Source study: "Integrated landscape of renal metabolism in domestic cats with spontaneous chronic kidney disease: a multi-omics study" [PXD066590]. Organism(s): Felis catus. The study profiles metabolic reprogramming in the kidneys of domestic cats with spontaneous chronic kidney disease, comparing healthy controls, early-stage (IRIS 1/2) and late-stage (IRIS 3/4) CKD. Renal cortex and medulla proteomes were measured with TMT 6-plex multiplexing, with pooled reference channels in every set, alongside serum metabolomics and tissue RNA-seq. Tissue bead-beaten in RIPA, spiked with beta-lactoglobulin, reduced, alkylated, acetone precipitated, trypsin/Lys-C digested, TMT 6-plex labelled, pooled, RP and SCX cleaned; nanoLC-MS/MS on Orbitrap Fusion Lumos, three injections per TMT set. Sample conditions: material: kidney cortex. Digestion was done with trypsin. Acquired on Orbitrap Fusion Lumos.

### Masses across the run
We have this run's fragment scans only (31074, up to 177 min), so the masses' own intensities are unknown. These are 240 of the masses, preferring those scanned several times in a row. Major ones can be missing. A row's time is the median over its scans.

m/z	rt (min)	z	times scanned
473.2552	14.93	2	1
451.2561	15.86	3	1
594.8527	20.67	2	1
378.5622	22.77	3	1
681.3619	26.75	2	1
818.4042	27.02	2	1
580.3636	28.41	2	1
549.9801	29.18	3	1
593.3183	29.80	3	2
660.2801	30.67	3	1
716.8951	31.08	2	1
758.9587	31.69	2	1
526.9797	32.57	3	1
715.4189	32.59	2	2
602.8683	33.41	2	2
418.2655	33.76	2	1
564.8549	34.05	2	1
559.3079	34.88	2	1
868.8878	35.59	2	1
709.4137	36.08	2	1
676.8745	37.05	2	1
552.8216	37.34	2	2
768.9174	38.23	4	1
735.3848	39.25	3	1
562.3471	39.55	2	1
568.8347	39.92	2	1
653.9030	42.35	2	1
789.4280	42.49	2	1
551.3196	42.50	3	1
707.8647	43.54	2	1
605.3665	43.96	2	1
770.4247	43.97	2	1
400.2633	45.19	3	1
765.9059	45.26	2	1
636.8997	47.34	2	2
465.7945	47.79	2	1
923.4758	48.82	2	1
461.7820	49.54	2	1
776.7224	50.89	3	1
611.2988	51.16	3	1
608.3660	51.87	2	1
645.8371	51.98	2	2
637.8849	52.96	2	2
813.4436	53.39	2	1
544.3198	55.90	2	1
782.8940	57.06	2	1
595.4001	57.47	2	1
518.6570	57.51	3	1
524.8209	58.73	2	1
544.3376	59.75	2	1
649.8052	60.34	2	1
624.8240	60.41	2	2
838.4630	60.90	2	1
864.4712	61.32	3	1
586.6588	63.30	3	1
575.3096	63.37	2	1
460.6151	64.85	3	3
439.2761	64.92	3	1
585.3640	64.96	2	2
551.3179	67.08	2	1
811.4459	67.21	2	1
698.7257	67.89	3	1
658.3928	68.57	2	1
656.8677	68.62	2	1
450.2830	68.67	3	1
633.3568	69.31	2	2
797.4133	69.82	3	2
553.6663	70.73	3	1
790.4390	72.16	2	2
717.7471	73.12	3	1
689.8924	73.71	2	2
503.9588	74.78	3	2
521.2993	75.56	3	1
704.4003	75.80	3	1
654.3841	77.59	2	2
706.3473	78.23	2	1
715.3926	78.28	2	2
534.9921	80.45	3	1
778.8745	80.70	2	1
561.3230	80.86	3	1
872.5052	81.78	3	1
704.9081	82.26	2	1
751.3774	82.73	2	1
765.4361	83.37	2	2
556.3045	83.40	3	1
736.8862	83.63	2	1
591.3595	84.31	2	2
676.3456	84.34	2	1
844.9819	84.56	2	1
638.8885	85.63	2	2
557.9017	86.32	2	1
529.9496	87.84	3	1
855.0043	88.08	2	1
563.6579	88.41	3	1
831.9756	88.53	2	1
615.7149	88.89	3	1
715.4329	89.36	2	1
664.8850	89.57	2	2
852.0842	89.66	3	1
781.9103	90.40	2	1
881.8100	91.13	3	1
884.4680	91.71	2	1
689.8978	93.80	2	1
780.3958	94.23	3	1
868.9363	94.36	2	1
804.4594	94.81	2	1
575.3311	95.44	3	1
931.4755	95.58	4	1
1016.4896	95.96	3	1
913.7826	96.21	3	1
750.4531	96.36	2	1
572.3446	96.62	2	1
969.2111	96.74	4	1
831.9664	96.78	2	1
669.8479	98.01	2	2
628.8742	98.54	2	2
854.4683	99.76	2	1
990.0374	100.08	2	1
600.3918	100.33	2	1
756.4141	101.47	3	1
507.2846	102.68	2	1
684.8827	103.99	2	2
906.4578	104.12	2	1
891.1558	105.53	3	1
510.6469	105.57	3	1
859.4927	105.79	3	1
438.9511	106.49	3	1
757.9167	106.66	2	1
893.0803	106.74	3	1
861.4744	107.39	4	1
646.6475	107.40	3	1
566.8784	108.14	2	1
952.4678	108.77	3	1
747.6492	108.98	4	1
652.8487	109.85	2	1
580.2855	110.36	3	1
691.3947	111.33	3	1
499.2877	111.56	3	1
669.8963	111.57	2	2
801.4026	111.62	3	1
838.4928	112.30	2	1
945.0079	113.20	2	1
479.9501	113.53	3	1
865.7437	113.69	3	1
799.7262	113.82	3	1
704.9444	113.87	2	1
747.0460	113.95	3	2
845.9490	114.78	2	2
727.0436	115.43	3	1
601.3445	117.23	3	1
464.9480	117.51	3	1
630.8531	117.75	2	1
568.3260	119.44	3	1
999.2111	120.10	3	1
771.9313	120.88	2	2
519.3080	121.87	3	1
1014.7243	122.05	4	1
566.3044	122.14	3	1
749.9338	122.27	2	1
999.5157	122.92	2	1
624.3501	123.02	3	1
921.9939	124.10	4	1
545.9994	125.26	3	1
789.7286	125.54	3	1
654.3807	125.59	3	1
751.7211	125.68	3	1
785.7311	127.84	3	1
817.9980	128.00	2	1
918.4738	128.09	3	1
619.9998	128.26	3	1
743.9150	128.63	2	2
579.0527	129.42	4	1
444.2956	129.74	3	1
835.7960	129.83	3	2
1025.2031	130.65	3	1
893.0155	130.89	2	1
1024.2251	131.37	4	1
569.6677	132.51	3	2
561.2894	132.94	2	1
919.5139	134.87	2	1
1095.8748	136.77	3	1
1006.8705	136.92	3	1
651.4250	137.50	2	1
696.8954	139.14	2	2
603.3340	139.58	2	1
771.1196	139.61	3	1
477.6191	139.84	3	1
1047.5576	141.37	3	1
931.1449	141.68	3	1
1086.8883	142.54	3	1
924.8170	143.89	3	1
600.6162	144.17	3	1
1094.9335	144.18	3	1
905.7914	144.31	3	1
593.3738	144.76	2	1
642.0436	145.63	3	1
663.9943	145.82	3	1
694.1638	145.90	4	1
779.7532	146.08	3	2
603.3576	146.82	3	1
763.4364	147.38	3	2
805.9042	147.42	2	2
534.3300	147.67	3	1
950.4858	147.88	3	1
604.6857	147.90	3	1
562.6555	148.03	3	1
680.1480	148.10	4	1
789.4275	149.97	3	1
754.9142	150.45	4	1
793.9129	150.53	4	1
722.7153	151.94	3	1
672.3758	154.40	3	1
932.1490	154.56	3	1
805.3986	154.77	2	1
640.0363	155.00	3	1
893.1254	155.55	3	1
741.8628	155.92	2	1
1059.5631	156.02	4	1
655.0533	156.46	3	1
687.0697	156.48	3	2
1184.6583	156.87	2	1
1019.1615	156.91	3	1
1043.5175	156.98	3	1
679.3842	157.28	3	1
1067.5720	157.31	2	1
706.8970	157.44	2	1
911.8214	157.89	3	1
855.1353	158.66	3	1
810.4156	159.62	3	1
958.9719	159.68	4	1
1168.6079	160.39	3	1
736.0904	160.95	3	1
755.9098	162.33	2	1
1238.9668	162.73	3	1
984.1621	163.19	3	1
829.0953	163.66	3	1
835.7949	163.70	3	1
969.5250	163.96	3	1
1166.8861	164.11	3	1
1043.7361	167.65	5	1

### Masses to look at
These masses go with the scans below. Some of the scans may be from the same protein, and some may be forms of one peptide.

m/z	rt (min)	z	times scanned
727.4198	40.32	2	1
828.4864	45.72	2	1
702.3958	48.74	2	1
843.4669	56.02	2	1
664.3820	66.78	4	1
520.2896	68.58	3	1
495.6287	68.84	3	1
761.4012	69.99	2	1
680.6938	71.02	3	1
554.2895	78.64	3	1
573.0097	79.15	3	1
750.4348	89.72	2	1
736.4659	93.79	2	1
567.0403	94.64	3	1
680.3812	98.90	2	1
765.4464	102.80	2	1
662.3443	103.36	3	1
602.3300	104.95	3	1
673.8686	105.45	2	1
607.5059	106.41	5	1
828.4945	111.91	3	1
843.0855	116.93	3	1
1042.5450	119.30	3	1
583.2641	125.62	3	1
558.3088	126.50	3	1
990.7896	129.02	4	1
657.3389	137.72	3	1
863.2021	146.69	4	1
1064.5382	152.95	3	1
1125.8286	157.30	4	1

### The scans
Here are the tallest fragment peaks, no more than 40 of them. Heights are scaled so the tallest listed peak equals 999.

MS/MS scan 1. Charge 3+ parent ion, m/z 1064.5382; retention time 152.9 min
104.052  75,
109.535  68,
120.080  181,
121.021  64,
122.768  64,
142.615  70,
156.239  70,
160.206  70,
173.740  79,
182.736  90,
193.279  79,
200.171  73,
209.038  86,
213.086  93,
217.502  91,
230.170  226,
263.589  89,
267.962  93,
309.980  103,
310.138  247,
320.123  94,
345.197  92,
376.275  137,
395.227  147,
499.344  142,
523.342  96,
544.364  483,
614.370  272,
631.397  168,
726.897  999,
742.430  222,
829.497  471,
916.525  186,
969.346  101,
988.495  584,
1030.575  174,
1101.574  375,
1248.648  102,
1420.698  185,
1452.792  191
Peptide call: (+229.16)-LGVDQMDLFGDMSTPPDLNSPTSPAK(+229.16)
Confidence: 99%
Annotation: 376.275 [y1] | 544.364 [y3] | 631.397 [y4] | 829.497 [y6] | 916.525 [y7] | 1030.575 [y8] | 1452.792 [y12] | 726.897 [y12^2] | 499.344 [b3] | 614.370 [b4] | 742.430 [b5] | 988.495 [b7] | 1101.574 [b8] | 1248.648 [b9] | 1420.698 [b11] | 213.086 [int PD] | 310.138 [int PPD] | 320.123 [int FGD] | 104.052 [imm(M)] | 120.080 [imm(F)] | 230.170 [intact tag]

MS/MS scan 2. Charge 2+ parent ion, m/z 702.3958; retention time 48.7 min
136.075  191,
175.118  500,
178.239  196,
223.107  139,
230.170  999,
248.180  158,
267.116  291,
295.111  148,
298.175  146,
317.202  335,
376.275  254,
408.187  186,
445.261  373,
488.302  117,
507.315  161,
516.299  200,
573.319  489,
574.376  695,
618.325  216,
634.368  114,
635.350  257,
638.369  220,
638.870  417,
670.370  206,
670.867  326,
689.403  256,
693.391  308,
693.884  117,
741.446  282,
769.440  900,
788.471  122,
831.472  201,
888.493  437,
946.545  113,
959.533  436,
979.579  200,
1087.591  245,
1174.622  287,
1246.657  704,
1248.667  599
Peptide call: (+229.16)-SQAGPVPLSYR
Confidence: 99%
Annotation: 175.118 [y1] | 635.350 [y5] | 831.472 [y7] | 888.493 [y8] | 959.533 [y9] | 1087.591 [y10] | 317.202 [b1] | 445.261 [b2] | 516.299 [b3] | 573.319 [b4] | 670.370 [b5] | 769.440 [b6] | 979.579 [b8] | 408.187 [y3-NH3] | 618.325 [y5-NH3] | 488.302 [a3] | 741.446 [a6] | 693.391 [prec-H2O^2] | 693.884 [prec-NH3^2] | 298.175 [int PLS] | 136.075 [imm(Y)] | 230.170 [intact tag]

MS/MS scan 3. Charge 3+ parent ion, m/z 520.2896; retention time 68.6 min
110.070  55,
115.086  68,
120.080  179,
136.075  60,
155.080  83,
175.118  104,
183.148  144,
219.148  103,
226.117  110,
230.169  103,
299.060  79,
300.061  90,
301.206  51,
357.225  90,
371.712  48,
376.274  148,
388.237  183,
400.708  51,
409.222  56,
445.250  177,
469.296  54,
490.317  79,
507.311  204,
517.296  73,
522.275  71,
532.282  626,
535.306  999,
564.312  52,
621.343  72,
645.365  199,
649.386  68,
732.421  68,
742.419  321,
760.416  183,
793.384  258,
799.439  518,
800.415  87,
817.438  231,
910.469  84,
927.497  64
Peptide call: (+229.16)-ASFPQGPISGVNR
Confidence: 99%
Annotation: 175.118 [y1] | 445.250 [y4] | 532.282 [y5] | 645.365 [y6] | 742.419 [y7] | 371.712 [y7^2] | 799.439 [y8] | 927.497 [y9] | 301.206 [b1] | 388.237 [b2] | 535.306 [b3] | 760.416 [b5] | 817.438 [b6] | 910.469 [y9-NH3] | 517.296 [b3-H2O] | 800.415 [b6-NH3] | 507.311 [a3] | 732.421 [a5] | 155.080 [int GP] | 226.117 [int PQ] | 120.080 [imm(F)] | 230.169 [intact tag]

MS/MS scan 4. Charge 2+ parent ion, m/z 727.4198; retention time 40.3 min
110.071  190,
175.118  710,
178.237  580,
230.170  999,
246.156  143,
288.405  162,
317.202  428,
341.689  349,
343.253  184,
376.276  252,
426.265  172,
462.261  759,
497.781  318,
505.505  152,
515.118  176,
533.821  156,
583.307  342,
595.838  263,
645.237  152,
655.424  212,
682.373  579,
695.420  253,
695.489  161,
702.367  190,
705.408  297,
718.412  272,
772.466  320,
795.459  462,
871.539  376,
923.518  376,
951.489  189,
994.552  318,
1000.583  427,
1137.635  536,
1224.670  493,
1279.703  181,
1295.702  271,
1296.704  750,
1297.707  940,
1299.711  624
Peptide call: (+229.16)-SHEVIQALTAR
Confidence: 99%
Annotation: 175.118 [y1] | 246.156 [y2] | 772.466 [y7] | 871.539 [y8] | 1000.583 [y9] | 1137.635 [y10] | 317.202 [b1] | 583.307 [b3] | 682.373 [b4] | 795.459 [b5] | 923.518 [b6] | 462.261 [b6^2] | 994.552 [b7] | 497.781 [b7^2] | 1279.703 [b10] | 595.838 [b9-H2O^2] | 426.265 [a2] | 718.412 [prec-H2O^2] | 110.071 [imm(H)] | 230.170 [intact tag]

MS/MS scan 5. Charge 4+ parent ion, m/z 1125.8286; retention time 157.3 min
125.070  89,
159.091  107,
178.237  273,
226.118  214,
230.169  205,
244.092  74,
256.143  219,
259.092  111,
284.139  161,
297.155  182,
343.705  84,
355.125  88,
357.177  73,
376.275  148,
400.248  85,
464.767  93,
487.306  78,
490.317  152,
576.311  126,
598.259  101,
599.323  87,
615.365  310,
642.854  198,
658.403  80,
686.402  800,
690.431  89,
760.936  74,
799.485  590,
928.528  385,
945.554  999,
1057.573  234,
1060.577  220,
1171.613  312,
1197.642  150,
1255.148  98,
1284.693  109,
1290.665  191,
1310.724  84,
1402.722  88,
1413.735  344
Peptide call: (+229.16)-GISQAIEENLEPWPQAWDDSLLNGSPLLHDPSASINK(+229.16)
Confidence: 99%
Annotation: 376.275 [y1] | 490.317 [y2] | 690.431 [y4] | 945.554 [y7] | 1060.577 [y8] | 1197.642 [y9] | 599.323 [y9^2] | 1310.724 [y10] | 760.936 [y12^2] | 1402.722 [y24^2] | 487.306 [b3] | 615.365 [b4] | 686.402 [b5] | 799.485 [b6] | 928.528 [b7] | 1057.573 [b8] | 1171.613 [b9] | 1284.693 [b10] | 1413.735 [b11] | 464.767 [y7-NH3^2] | 658.403 [a5] | 226.118 [int PQ] | 244.092 [int EN] | 256.143 [int PW-CO] | 259.092 [int EE] | 284.139 [int PW] | 297.155 [int PQA] | 357.177 [int ENL] | 576.311 [int PLLHD] | 598.259 [int PQAWD] | 159.091 [imm(W)] | 230.169 [intact tag]

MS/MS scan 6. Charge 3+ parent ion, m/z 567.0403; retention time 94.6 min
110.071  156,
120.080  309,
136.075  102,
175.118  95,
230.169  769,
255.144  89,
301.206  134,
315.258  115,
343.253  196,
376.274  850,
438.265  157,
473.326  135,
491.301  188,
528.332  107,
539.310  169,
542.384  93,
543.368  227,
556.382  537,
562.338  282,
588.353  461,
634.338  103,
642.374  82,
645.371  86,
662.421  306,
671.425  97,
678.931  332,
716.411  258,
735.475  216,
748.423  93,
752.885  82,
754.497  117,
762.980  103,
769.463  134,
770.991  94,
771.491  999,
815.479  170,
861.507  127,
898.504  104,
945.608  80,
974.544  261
Peptide call: (+229.16)-IANLLK(+229.16)PDK(+229.16)
Confidence: 99%
Annotation: 376.274 [y1] | 491.301 [y2] | 588.353 [y3] | 945.608 [y4] | 678.931 [y8^2] | 343.253 [b1] | 528.332 [b3] | 754.497 [b5] | 556.382 [b6^2] | 662.421 [b8^2] | 315.258 [a1] | 230.169 [intact tag]

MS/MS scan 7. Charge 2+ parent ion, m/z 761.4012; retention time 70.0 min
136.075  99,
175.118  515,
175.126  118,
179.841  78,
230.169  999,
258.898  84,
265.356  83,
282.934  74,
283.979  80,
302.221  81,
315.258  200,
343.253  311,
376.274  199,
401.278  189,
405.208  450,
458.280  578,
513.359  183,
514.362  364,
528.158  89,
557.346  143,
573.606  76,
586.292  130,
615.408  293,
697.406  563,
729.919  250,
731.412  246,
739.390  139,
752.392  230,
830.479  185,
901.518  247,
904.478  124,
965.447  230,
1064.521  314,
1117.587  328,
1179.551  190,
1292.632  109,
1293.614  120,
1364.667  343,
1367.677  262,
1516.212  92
Peptide call: (+229.16)-LDVSSVATDTER
Confidence: 99%
Annotation: 175.118 [y1] | 405.208 [y3] | 965.447 [y9] | 1064.521 [y10] | 1179.551 [y11] | 343.253 [b1] | 458.280 [b2] | 557.346 [b3] | 731.412 [b5] | 830.479 [b6] | 901.518 [b7] | 1117.587 [b9] | 315.258 [a1] | 752.392 [prec-H2O^2] | 230.169 [intact tag]

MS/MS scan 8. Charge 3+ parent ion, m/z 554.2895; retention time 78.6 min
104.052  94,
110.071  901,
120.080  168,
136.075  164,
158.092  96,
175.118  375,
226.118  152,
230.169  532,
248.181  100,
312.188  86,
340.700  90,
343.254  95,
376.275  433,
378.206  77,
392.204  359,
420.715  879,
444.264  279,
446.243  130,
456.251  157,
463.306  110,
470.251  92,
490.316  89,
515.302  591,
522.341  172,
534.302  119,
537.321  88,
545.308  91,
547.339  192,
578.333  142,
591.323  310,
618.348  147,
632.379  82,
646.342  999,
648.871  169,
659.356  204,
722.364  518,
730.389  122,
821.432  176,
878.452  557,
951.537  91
Peptide call: (+229.16)-VDAMHGVMGPYVR
Confidence: 99%
Annotation: 175.118 [y1] | 534.302 [y4] | 591.323 [y5] | 722.364 [y6] | 821.432 [y7] | 878.452 [y8] | 444.264 [b2] | 515.302 [b3] | 646.342 [b4] | 392.204 [b5^2] | 420.715 [b6^2] | 470.251 [b7^2] | 158.092 [y1-NH3] | 618.348 [a4] | 104.052 [imm(M)] | 110.071 [imm(H)] | 136.075 [imm(Y)] | 230.169 [intact tag]

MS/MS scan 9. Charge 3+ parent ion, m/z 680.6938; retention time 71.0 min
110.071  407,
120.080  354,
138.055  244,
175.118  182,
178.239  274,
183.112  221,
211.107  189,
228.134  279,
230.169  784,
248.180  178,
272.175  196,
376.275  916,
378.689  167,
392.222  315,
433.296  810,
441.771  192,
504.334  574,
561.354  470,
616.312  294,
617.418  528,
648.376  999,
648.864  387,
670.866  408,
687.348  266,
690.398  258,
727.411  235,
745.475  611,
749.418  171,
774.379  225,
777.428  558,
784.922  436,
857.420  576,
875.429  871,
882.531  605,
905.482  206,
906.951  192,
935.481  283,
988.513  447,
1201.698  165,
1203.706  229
Peptide call: (+229.16)-EEQASTIFQSEQGK(+229.16)
Confidence: 99%
Annotation: 376.275 [y1] | 433.296 [y2] | 561.354 [y3] | 690.398 [y4] | 777.428 [y5] | 905.482 [y6] | 616.312 [b3] | 687.348 [b4] | 774.379 [b5] | 875.429 [b6] | 988.513 [b7] | 857.420 [b6-H2O] | 120.080 [imm(F)] | 230.169 [intact tag]

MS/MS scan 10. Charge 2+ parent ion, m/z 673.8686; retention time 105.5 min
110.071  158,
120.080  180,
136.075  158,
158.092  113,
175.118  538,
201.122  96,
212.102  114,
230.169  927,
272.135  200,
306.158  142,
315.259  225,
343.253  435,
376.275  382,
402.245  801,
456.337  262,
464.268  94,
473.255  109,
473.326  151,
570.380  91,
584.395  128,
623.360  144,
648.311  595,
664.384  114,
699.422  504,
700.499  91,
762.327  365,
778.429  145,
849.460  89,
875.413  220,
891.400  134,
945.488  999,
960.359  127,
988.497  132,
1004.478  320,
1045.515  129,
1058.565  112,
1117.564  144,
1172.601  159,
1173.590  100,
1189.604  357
Peptide call: (+229.16)-LLQDMDINR
Confidence: 99%
Annotation: 175.118 [y1] | 402.245 [y3] | 648.311 [y5] | 891.400 [y7] | 1004.478 [y8] | 343.253 [b1] | 456.337 [b2] | 584.395 [b3] | 699.422 [b4] | 945.488 [b6] | 1058.565 [b7] | 158.092 [y1-NH3] | 272.135 [y2-NH3] | 315.259 [a1] | 230.169 [intact tag]

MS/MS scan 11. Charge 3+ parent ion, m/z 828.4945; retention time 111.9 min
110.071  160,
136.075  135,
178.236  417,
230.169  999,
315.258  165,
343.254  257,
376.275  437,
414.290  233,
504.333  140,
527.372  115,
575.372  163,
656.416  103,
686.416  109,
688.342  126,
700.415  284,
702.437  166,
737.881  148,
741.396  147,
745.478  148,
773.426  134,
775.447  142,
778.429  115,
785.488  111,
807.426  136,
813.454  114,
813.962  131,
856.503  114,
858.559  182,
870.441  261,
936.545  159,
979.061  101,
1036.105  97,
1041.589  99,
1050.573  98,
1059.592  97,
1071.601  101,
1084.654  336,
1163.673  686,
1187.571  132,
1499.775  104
Peptide call: (+229.16)-LALEEEQK(+229.16)PELGLAQK(+229.16)
Confidence: 99%
Annotation: 376.275 [y1] | 504.333 [y2] | 575.372 [y3] | 745.478 [y5] | 858.559 [y6] | 1084.654 [y8] | 785.488 [y10^2] | 979.061 [y13^2] | 343.254 [b1] | 414.290 [b2] | 527.372 [b3] | 656.416 [b4] | 700.415 [b8^2] | 813.454 [b10^2] | 315.258 [a1] | 230.169 [intact tag] | 813.962 [b10^2 iso1]

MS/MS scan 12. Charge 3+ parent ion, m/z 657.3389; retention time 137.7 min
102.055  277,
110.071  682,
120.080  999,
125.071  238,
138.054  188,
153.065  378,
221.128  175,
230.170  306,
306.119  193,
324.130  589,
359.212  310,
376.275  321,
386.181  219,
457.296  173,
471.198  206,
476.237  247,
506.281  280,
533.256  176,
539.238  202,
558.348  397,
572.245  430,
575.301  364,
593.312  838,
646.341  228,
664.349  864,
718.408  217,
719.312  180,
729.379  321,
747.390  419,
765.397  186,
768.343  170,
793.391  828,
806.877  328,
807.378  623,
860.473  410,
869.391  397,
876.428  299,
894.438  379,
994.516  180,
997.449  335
Peptide call: (+229.16)-MN(+0.98)GLTIIQTTQGFC(+57.02)R
Confidence: 98%
Annotation: 539.238 [y4] | 768.343 [y6] | 869.391 [y7] | 997.449 [y8] | 476.237 [b2] | 533.256 [b3] | 646.341 [b4] | 747.390 [b5] | 860.473 [b6] | 729.379 [b5-H2O] | 120.080 [imm(F)] | 230.170 [intact tag]

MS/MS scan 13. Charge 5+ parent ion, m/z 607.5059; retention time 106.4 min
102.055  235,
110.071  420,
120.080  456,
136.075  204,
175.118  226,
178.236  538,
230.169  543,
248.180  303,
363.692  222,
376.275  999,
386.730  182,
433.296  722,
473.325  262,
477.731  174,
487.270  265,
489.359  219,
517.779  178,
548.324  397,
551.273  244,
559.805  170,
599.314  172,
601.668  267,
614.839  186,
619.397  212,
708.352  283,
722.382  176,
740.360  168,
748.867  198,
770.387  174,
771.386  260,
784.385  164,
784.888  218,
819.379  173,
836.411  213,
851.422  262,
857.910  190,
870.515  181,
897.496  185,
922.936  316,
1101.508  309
Peptide call: (+229.16)-NASNPLAHYDTTAEEILQQC(+57.02)DGK(+229.16)
Confidence: 90%
Annotation: 376.275 [y1] | 433.296 [y2] | 548.324 [y3] | 708.352 [y4] | 836.411 [y5] | 897.496 [b7] | 517.779 [b8^2] | 599.314 [b9^2] | 857.910 [b14^2] | 819.379 [y5-NH3] | 748.867 [b12-H2O^2] | 784.385 [b13-H2O^2] | 102.055 [imm(E)] | 110.071 [imm(H)] | 136.075 [imm(Y)] | 230.169 [intact tag] | 784.888 [b13-H2O^2 iso1]

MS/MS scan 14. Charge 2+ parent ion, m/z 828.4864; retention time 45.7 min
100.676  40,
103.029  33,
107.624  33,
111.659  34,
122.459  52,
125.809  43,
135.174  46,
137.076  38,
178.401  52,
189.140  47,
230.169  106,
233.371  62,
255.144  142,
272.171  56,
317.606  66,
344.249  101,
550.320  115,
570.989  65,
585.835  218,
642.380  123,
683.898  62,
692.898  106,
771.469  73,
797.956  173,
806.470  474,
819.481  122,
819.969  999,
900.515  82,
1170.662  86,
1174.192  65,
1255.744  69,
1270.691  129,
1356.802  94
Peptide call: (+229.16)-RLQEETLAITPR
Confidence: 99%
Annotation: 272.171 [y2] | 771.469 [y7] | 900.515 [y8] | 1270.691 [y11] | 550.320 [b7^2] | 1170.662 [b8] | 585.835 [b8^2] | 642.380 [b9^2] | 692.898 [b10^2] | 255.144 [y2-NH3] | 683.898 [b10-H2O^2] | 819.481 [prec-H2O^2] | 819.969 [prec-NH3^2] | 230.169 [intact tag]

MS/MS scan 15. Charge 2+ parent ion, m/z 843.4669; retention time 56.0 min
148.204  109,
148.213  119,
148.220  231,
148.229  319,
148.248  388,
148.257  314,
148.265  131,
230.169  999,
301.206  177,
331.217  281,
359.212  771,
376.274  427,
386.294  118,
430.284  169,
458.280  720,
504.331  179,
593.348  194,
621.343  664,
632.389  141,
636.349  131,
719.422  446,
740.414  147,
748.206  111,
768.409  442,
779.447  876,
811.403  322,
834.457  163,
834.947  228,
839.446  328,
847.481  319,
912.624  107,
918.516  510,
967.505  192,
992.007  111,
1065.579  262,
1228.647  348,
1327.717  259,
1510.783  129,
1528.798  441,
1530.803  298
Peptide call: (+229.16)-EVYFAQSQQK(+229.16)
Confidence: 99%
Annotation: 376.274 [y1] | 504.331 [y2] | 632.389 [y3] | 719.422 [y4] | 847.481 [y5] | 918.516 [y6] | 1065.579 [y7] | 1228.647 [y8] | 1327.717 [y9] | 359.212 [b1] | 458.280 [b2] | 621.343 [b3] | 768.409 [b4] | 839.446 [b5] | 967.505 [b6] | 331.217 [a1] | 430.284 [a2] | 593.348 [a3] | 740.414 [a4] | 834.457 [prec-H2O^2] | 834.947 [prec-NH3^2] | 230.169 [intact tag]

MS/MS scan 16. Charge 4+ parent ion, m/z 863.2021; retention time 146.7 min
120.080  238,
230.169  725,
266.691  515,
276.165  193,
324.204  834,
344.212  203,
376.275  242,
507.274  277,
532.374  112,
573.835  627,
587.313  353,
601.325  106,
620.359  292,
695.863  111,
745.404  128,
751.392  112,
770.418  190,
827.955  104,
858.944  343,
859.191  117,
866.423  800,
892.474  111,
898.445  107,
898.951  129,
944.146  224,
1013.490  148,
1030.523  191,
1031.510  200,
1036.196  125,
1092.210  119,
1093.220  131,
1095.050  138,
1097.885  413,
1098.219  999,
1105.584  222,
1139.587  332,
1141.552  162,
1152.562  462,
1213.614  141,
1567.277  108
Peptide call: (+229.16)-NYIMDFQVGK(+229.16)EFEEDLTGIDDRK(+229.16)
Confidence: 99%
Annotation: 376.275 [y1] | 532.374 [y2] | 266.691 [y2^2] | 324.204 [y3^2] | 573.835 [y8^2] | 695.863 [y10^2] | 898.445 [y13^2] | 1105.584 [y15^2] | 770.418 [y16^3] | 944.146 [y20^3] | 1036.196 [y22^3] | 344.212 [b1] | 507.274 [b2] | 620.359 [b3] | 751.392 [b4] | 866.423 [b5] | 1013.490 [b6] | 1141.552 [b7] | 827.955 [b10^2] | 892.474 [b11^2] | 1030.523 [b13^2] | 1095.050 [b14^2] | 1152.562 [b15^2] | 745.404 [y4-NH3] | 858.944 [prec-NH3^4] | 120.080 [imm(F)] | 230.169 [intact tag] | 859.191 [prec-NH3^4 iso1] | 898.951 [y13^2 iso1]

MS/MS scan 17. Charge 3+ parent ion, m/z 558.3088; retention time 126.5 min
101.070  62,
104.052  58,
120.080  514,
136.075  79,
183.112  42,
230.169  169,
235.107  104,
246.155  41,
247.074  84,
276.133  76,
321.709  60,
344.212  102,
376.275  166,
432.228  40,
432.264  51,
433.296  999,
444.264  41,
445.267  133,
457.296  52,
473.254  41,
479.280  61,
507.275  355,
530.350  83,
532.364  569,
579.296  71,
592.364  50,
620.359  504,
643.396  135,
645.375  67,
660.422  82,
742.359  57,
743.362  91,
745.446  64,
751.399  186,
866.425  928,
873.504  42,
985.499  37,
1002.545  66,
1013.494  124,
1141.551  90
Compared with scan 16, the neutral mass is about 1776.87 Da lighter. Shared peaks include scan 16's b1, b2, b3, b4, b5, b6, b7 and y1.
Peptide call: (+229.16)-NYIMDFQVGK(+229.16)
Confidence: 99%
Annotation: 376.275 [y1] | 433.296 [y2] | 532.364 [y3] | 660.422 [y4] | 344.212 [b1] | 507.275 [b2] | 620.359 [b3] | 751.399 [b4] | 866.425 [b5] | 1013.494 [b6] | 1141.551 [b7] | 643.396 [y4-NH3] | 479.280 [a2] | 592.364 [a3] | 985.499 [a6] | 247.074 [int MD] | 276.133 [int FQ] | 101.070 [imm(Q)] | 104.052 [imm(M)] | 120.080 [imm(F)] | 136.075 [imm(Y)] | 230.169 [intact tag]

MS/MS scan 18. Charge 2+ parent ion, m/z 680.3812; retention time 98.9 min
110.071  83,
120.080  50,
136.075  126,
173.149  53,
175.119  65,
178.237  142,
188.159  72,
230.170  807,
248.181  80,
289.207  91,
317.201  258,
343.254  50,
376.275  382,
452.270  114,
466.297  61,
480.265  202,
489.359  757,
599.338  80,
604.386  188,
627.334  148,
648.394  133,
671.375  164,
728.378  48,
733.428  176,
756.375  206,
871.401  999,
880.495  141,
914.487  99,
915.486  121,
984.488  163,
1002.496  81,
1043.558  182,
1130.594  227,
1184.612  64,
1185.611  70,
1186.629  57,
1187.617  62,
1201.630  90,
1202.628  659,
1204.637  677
Peptide call: (+229.16)-SYFEDLK(+229.16)
Confidence: 99%
Annotation: 376.275 [y1] | 489.359 [y2] | 604.386 [y3] | 733.428 [y4] | 880.495 [y5] | 1043.558 [y6] | 317.201 [b1] | 480.265 [b2] | 627.334 [b3] | 756.375 [b4] | 871.401 [b5] | 984.488 [b6] | 289.207 [a1] | 452.270 [a2] | 599.338 [a3] | 728.378 [a4] | 671.375 [prec-H2O^2] | 120.080 [imm(F)] | 136.075 [imm(Y)] | 230.170 [intact tag]

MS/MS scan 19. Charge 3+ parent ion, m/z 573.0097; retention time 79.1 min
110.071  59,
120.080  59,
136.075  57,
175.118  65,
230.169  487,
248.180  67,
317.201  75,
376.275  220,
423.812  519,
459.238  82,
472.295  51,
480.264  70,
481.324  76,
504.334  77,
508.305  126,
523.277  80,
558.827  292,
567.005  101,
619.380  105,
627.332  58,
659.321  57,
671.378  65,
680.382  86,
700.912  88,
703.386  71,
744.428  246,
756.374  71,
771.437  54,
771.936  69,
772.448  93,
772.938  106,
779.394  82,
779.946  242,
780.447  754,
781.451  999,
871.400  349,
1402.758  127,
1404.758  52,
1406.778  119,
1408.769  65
Compared with scan 18, this peptide measures about 357.26 Da heavier. Shared peaks include scan 18's b1, b2, b3, b4, b5 and y1.
Peptide call: (+229.16)-SYFEDLK(+229.16)K(+229.16)
Confidence: 99%
Annotation: 376.275 [y1] | 423.812 [y3^2] | 481.324 [y4^2] | 619.380 [y6^2] | 700.912 [y7^2] | 317.201 [b1] | 480.264 [b2] | 627.332 [b3] | 756.374 [b4] | 871.400 [b5] | 671.378 [b7^2] | 567.005 [prec-H2O^3] | 120.080 [imm(F)] | 136.075 [imm(Y)] | 230.169 [intact tag]

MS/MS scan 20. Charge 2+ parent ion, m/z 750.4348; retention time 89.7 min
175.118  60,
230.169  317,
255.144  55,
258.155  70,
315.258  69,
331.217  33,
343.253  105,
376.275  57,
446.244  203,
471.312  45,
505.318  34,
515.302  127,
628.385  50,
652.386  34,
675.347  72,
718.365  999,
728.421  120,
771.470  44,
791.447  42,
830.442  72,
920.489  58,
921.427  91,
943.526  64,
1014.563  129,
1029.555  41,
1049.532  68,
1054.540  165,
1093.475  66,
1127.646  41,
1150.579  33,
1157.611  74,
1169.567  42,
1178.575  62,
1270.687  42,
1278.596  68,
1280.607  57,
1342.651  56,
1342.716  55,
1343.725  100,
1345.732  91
Peptide call: (+229.16)-LQEETLAITPR
Confidence: 99%
Annotation: 175.118 [y1] | 771.470 [y7] | 1029.555 [y9] | 1157.611 [y10] | 343.253 [b1] | 471.312 [b2] | 830.442 [b5] | 943.526 [b6] | 1014.563 [b7] | 1127.646 [b8] | 255.144 [y2-NH3] | 315.258 [a1] | 230.169 [intact tag]
Looks chimeric with: (+229.16)-LGDLYEEEM(+15.99)R, charge 2, m/z 750.37; its peaks: 515.302 [b3] | 628.385 [b4] | 791.447 [b5] | 920.489 [b6] | 1049.532 [b7] | 1178.575 [b8]

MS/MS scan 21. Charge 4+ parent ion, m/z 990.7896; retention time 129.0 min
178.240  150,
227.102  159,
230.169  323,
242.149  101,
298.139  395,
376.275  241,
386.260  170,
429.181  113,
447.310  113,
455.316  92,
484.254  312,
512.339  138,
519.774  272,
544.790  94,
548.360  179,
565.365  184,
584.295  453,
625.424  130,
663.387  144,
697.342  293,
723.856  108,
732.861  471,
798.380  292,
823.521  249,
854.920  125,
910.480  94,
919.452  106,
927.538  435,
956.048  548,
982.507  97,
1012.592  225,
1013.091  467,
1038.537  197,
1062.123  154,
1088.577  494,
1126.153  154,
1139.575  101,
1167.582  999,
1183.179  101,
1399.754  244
Peptide call: (+229.16)-VHVSEEGAEPEAMLQVLGPK(+229.16)PTLPAGAEDTAK(+229.16) as its M+1 isotope
Confidence: 90%
Annotation: 376.275 [y1] | 447.310 [y2] | 548.360 [y3] | 663.387 [y4] | 1088.577 [y9] | 544.790 [y9^2] | 1399.754 [y12] | 927.538 [y14^2] | 956.048 [y15^2] | 1012.592 [y16^2] | 1062.123 [y17^2] | 1126.153 [y18^2] | 565.365 [b3] | 910.480 [b6] | 484.254 [b7^2] | 1038.537 [b8] | 519.774 [b8^2] | 1167.582 [b9] | 584.295 [b9^2] | 697.342 [b11^2] | 732.861 [b12^2] | 798.380 [b13^2] | 854.920 [b14^2] | 723.856 [b12-H2O^2] | 227.102 [int EP] | 242.149 [int LQ] | 298.139 [int AEP] | 429.181 [int PEAM] | 455.316 [int PK(+229.16)] | 512.339 [int GPK(+229.16)] | 625.424 [int LGPK(+229.16)] | 230.169 [intact tag] | 1013.091 [y16^2 iso1]

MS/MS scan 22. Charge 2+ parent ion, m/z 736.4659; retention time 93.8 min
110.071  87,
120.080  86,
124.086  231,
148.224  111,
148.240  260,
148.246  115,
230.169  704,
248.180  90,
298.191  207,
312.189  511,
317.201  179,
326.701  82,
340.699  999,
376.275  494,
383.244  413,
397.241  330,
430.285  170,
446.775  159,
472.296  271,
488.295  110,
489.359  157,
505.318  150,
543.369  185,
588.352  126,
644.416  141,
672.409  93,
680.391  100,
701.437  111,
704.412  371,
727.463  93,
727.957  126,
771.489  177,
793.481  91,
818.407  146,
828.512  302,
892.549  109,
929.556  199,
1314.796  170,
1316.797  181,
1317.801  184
Peptide call: (+229.16)-SLLTGPGQLK(+229.16)
Confidence: 99%
Annotation: 376.275 [y1] | 489.359 [y2] | 771.489 [y5] | 828.512 [y6] | 929.556 [y7] | 317.201 [b1] | 430.285 [b2] | 543.369 [b3] | 644.416 [b4] | 701.437 [b5] | 727.463 [prec-H2O^2] | 727.957 [prec-NH3^2] | 230.169 [intact tag]

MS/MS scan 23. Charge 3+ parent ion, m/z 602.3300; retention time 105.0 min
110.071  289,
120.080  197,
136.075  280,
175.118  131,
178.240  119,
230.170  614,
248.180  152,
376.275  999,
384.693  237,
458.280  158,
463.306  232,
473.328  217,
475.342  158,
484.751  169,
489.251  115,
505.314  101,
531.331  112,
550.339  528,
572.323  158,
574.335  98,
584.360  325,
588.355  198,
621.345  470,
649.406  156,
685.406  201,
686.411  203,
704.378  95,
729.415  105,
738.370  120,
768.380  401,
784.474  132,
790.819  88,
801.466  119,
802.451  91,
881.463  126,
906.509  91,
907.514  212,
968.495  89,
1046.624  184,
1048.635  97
Peptide call: (+229.16)-DIYM(+15.99)LSSTVSSK(+229.16)
Confidence: 99%
Annotation: 376.275 [y1] | 463.306 [y2] | 550.339 [y3] | 649.406 [y4] | 458.280 [b2] | 621.345 [b3] | 768.380 [b4] | 881.463 [b5] | 968.495 [b6] | 906.509 [y7-H2O] | 704.378 [b4-CH4SO] | 136.075 [imm(Y)] | 230.170 [intact tag]

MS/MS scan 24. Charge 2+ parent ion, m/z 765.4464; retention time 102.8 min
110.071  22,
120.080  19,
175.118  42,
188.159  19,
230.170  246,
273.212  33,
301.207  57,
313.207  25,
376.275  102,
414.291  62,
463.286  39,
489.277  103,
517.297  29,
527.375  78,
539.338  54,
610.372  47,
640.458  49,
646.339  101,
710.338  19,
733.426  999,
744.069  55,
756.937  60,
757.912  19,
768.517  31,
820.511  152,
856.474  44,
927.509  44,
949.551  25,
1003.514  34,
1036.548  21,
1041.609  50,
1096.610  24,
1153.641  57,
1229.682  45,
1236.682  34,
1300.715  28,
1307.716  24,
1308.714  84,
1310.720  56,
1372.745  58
Peptide call: (+229.16)-ALLLQGTDSLNR
Confidence: 99%
Annotation: 175.118 [y1] | 489.277 [y4] | 1003.514 [y9] | 1229.682 [y11] | 301.207 [b1] | 414.291 [b2] | 527.375 [b3] | 640.458 [b4] | 768.517 [b5] | 1041.609 [b8] | 273.212 [a1] | 756.937 [prec-NH3^2] | 230.170 [intact tag]
Looks chimeric with: (+229.16)-M(+15.99)GFEPLAYK(+229.16), charge 2, m/z 765.43; its peaks: 376.275 [y1] | 539.338 [y2] | 610.372 [y3] | 710.338 [b4] | 820.511 [y5] | 949.551 [y6] | 1153.641 [y8]

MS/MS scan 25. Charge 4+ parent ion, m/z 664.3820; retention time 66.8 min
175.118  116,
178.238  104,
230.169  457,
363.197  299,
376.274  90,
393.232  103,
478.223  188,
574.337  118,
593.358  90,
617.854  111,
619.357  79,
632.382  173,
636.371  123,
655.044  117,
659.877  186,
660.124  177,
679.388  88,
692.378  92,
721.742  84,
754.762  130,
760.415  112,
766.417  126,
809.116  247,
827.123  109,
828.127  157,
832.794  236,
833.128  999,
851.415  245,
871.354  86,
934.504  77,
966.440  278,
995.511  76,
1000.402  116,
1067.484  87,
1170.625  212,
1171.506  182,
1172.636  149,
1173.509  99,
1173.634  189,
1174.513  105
Peptide call: (+229.16)-YVAEIEK(+229.16)EK(+229.16)EENEK(+229.16)
Confidence: 99%
Annotation: 376.274 [y1] | 619.357 [y3] | 617.854 [y6^2] | 574.337 [y8^3] | 655.044 [y10^3] | 721.742 [y12^3] | 754.762 [y13^3] | 393.232 [b1] | 692.378 [b4] | 934.504 [b6] | 593.358 [b9^3] | 636.371 [b10^3] | 679.388 [b11^3] | 760.415 [b13^3] | 659.877 [prec-H2O^4] | 660.124 [prec-NH3^4] | 230.169 [intact tag]
Looks chimeric with: (+229.16)-VEFMDDTSR, charge 2, m/z 664.82; its peaks: 175.118 [y1] | 363.197 [y3] | 478.223 [y4] | 851.415 [b5] | 871.354 [y7] | 966.440 [b6] | 1000.402 [y8] | 1067.484 [b7]

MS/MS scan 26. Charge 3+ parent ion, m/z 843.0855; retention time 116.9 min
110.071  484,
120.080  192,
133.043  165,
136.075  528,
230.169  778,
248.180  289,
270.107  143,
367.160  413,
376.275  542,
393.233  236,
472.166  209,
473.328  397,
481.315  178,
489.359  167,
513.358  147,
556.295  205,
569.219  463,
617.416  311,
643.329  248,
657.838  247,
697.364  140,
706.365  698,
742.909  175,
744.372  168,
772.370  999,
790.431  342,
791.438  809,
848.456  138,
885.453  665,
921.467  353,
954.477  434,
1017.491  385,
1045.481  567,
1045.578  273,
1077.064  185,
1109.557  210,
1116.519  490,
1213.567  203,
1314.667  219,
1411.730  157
Peptide call: (+229.16)-YYSELC(+57.02)APPGN(+0.98)SDPEQLK(+229.16)
Confidence: 95%
Annotation: 376.275 [y1] | 489.359 [y2] | 617.416 [y3] | 1045.578 [y7] | 1314.667 [y10] | 657.838 [y10^2] | 1411.730 [y11] | 706.365 [y11^2] | 393.233 [b1] | 556.295 [b2] | 643.329 [b3] | 772.370 [b4] | 885.453 [b5] | 1045.481 [b6] | 1116.519 [b7] | 1213.567 [b8] | 697.364 [y11-H2O^2] | 744.372 [a4] | 1017.491 [a6] | 270.107 [int PGN(+0.98)] | 367.160 [int PPGN(+0.98)] | 472.166 [int PGN(+0.98)SD] | 569.219 [int PPGN(+0.98)SD] | 133.043 [imm(C(cam))] | 136.075 [imm(Y)] | 230.169 [intact tag]

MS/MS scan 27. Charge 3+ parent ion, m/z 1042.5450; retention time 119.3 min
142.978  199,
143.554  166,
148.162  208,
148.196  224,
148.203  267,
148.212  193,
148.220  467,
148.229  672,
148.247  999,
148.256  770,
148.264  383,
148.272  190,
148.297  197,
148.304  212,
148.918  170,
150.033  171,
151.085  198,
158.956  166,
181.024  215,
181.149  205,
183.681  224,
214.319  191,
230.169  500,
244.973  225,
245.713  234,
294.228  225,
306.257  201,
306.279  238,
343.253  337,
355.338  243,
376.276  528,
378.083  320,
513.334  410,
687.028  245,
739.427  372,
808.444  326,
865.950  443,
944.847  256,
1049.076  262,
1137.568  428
Peptide call: (+229.16)-LLEQWEK(+229.16)DDDIEEGDLPEHK(+229.16)
Confidence: 90%
Annotation: 376.276 [y1] | 513.334 [y2] | 739.427 [y4] | 343.253 [b1] | 808.444 [b9^2] | 865.950 [b10^2] | 1137.568 [b15^2] | 230.169 [intact tag]

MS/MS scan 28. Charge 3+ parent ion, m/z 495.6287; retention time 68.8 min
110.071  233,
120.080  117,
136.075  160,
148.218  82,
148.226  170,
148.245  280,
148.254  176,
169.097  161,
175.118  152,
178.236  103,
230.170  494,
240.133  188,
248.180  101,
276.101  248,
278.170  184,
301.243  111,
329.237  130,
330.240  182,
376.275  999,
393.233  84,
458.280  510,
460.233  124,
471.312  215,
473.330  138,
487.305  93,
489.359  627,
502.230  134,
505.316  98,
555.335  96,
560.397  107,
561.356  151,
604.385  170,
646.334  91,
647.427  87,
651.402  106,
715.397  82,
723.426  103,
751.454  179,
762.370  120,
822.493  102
Peptide call: (+229.16)-DLPPADSAIK(+229.16)
Confidence: 99%
Annotation: 376.275 [y1] | 489.359 [y2] | 560.397 [y3] | 647.427 [y4] | 458.280 [b2] | 555.335 [b3] | 723.426 [b5] | 230.170 [intact tag]

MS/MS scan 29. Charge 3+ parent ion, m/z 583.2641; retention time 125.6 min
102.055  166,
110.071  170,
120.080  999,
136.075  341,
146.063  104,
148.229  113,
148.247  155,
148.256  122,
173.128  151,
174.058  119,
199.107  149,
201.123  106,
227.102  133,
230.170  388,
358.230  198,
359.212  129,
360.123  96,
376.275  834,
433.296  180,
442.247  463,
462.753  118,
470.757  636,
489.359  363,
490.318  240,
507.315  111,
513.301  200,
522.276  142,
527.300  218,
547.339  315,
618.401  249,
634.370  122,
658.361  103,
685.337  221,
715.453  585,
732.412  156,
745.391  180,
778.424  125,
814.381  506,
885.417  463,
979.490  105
Peptide call: (+42.01)-MEGGFGSDFGSSGGGK(+229.16)
Confidence: 99%
Annotation: 376.275 [y1] | 433.296 [y2] | 490.318 [y3] | 547.339 [y4] | 634.370 [y5] | 778.424 [y7] | 174.058 [b1] | 360.123 [b3] | 146.063 [a1] | 102.055 [imm(E)] | 120.080 [imm(F)] | 230.170 [intact tag]

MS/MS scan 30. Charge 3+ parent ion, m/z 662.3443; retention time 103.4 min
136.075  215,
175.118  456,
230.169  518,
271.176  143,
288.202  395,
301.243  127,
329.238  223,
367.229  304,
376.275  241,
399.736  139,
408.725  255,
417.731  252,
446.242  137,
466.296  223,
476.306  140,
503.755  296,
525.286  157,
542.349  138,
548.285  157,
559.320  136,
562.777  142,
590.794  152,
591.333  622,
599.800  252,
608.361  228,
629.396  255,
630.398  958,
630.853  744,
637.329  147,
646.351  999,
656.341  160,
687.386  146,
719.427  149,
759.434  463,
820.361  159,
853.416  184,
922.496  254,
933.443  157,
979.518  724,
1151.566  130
Peptide call: no peptide assigned

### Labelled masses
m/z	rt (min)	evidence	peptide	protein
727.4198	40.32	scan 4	(+229.16)-SHEVIQALTAR	GTPBP3
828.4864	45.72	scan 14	(+229.16)-RLQEETLAITPR	VIL1
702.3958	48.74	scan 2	(+229.16)-SQAGPVPLSYR	MOGS
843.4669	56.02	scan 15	(+229.16)-EVYFAQSQQK(+229.16)	MLEC
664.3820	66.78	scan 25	(+229.16)-YVAEIEK(+229.16)EK(+229.16)EENEK(+229.16)	PSMA7
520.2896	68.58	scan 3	(+229.16)-ASFPQGPISGVNR	PCBP3
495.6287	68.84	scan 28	(+229.16)-DLPPADSAIK(+229.16)	glutathione transferase (A0ABI7ZEY2)
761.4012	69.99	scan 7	(+229.16)-LDVSSVATDTER	LRBA
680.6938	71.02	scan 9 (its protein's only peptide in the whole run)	(+229.16)-EEQASTIFQSEQGK(+229.16)	SLC12A3 (rests on one peptide)
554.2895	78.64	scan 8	(+229.16)-VDAMHGVMGPYVR	PGM5
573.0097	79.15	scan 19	(+229.16)-SYFEDLK(+229.16)K(+229.16)	PGM2
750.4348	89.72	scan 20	(+229.16)-LQEETLAITPR	VIL1
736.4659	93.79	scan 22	(+229.16)-SLLTGPGQLK(+229.16)	PGM5
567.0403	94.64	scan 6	(+229.16)-IANLLK(+229.16)PDK(+229.16)	RBP1
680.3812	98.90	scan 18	(+229.16)-SYFEDLK(+229.16)	PGM2
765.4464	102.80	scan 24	(+229.16)-ALLLQGTDSLNR	VTI1B
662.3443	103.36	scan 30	unknown	-
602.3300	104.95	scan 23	(+229.16)-DIYM(+15.99)LSSTVSSK(+229.16)	PGM2
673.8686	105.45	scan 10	(+229.16)-LLQDMDINR	LRBA
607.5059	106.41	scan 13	(+229.16)-NASNPLAHYDTTAEEILQQC(+57.02)DGK(+229.16)	CBS
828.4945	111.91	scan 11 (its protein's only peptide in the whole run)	(+229.16)-LALEEEQK(+229.16)PELGLAQK(+229.16)	SLC34A1 (rests on one peptide)
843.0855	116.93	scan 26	(+229.16)-YYSELC(+57.02)APPGN(+0.98)SDPEQLK(+229.16)	PGM2
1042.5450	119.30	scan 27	(+229.16)-LLEQWEK(+229.16)DDDIEEGDLPEHK(+229.16)	MESD
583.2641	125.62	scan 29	(+42.01)-MEGGFGSDFGSSGGGK(+229.16)	TIMM13
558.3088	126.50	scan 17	(+229.16)-NYIMDFQVGK(+229.16)	RBP1
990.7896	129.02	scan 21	(+229.16)-VHVSEEGAEPEAMLQVLGPK(+229.16)PTLPAGAEDTAK(+229.16) as its M+1 isotope	GSN
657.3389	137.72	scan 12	(+229.16)-MN(+0.98)GLTIIQTTQGFC(+57.02)R	PGM2
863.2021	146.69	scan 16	(+229.16)-NYIMDFQVGK(+229.16)EFEEDLTGIDDRK(+229.16)	RBP1
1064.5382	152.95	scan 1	(+229.16)-LGVDQMDLFGDMSTPPDLNSPTSPAK(+229.16)	DAB2
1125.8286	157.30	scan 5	(+229.16)-GISQAIEENLEPWPQAWDDSLLNGSPLLHDPSASINK(+229.16)	PGM2

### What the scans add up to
- Scans 5, 12, 18, 19, 23 and 26: 6 peptides of Phosphoglucomutase 2 (PGM2, A0ABI7YVM4). These scans cover residues 73-87, 191-235, 371-382 and 568-585 of its 612 residues.
- Scans 6, 16 and 17: 3 peptides of Cytosolic fatty-acid binding proteins domain-containing protein (RBP1, A0ABI7XRT8). These scans cover residues 33-41 and 60-82 of its 135 residues.
- Scans 7 and 10: 2 peptides of LPS responsive beige-like anchor protein (LRBA, A0ABI7YHW0). These scans cover residues 1242-1253 and 1506-1514 of its 2871 residues.
- Scans 8 and 22: 2 peptides of Phosphoglucomutase 5 (PGM5, A0ABI7ZEQ0). These scans cover residues 215-224 and 227-239 of its 567 residues.
- Scans 14 and 20: 2 peptides of Villin-1 (VIL1, A0ABI7YPH3). These scans cover residues 609-620 of its 827 residues.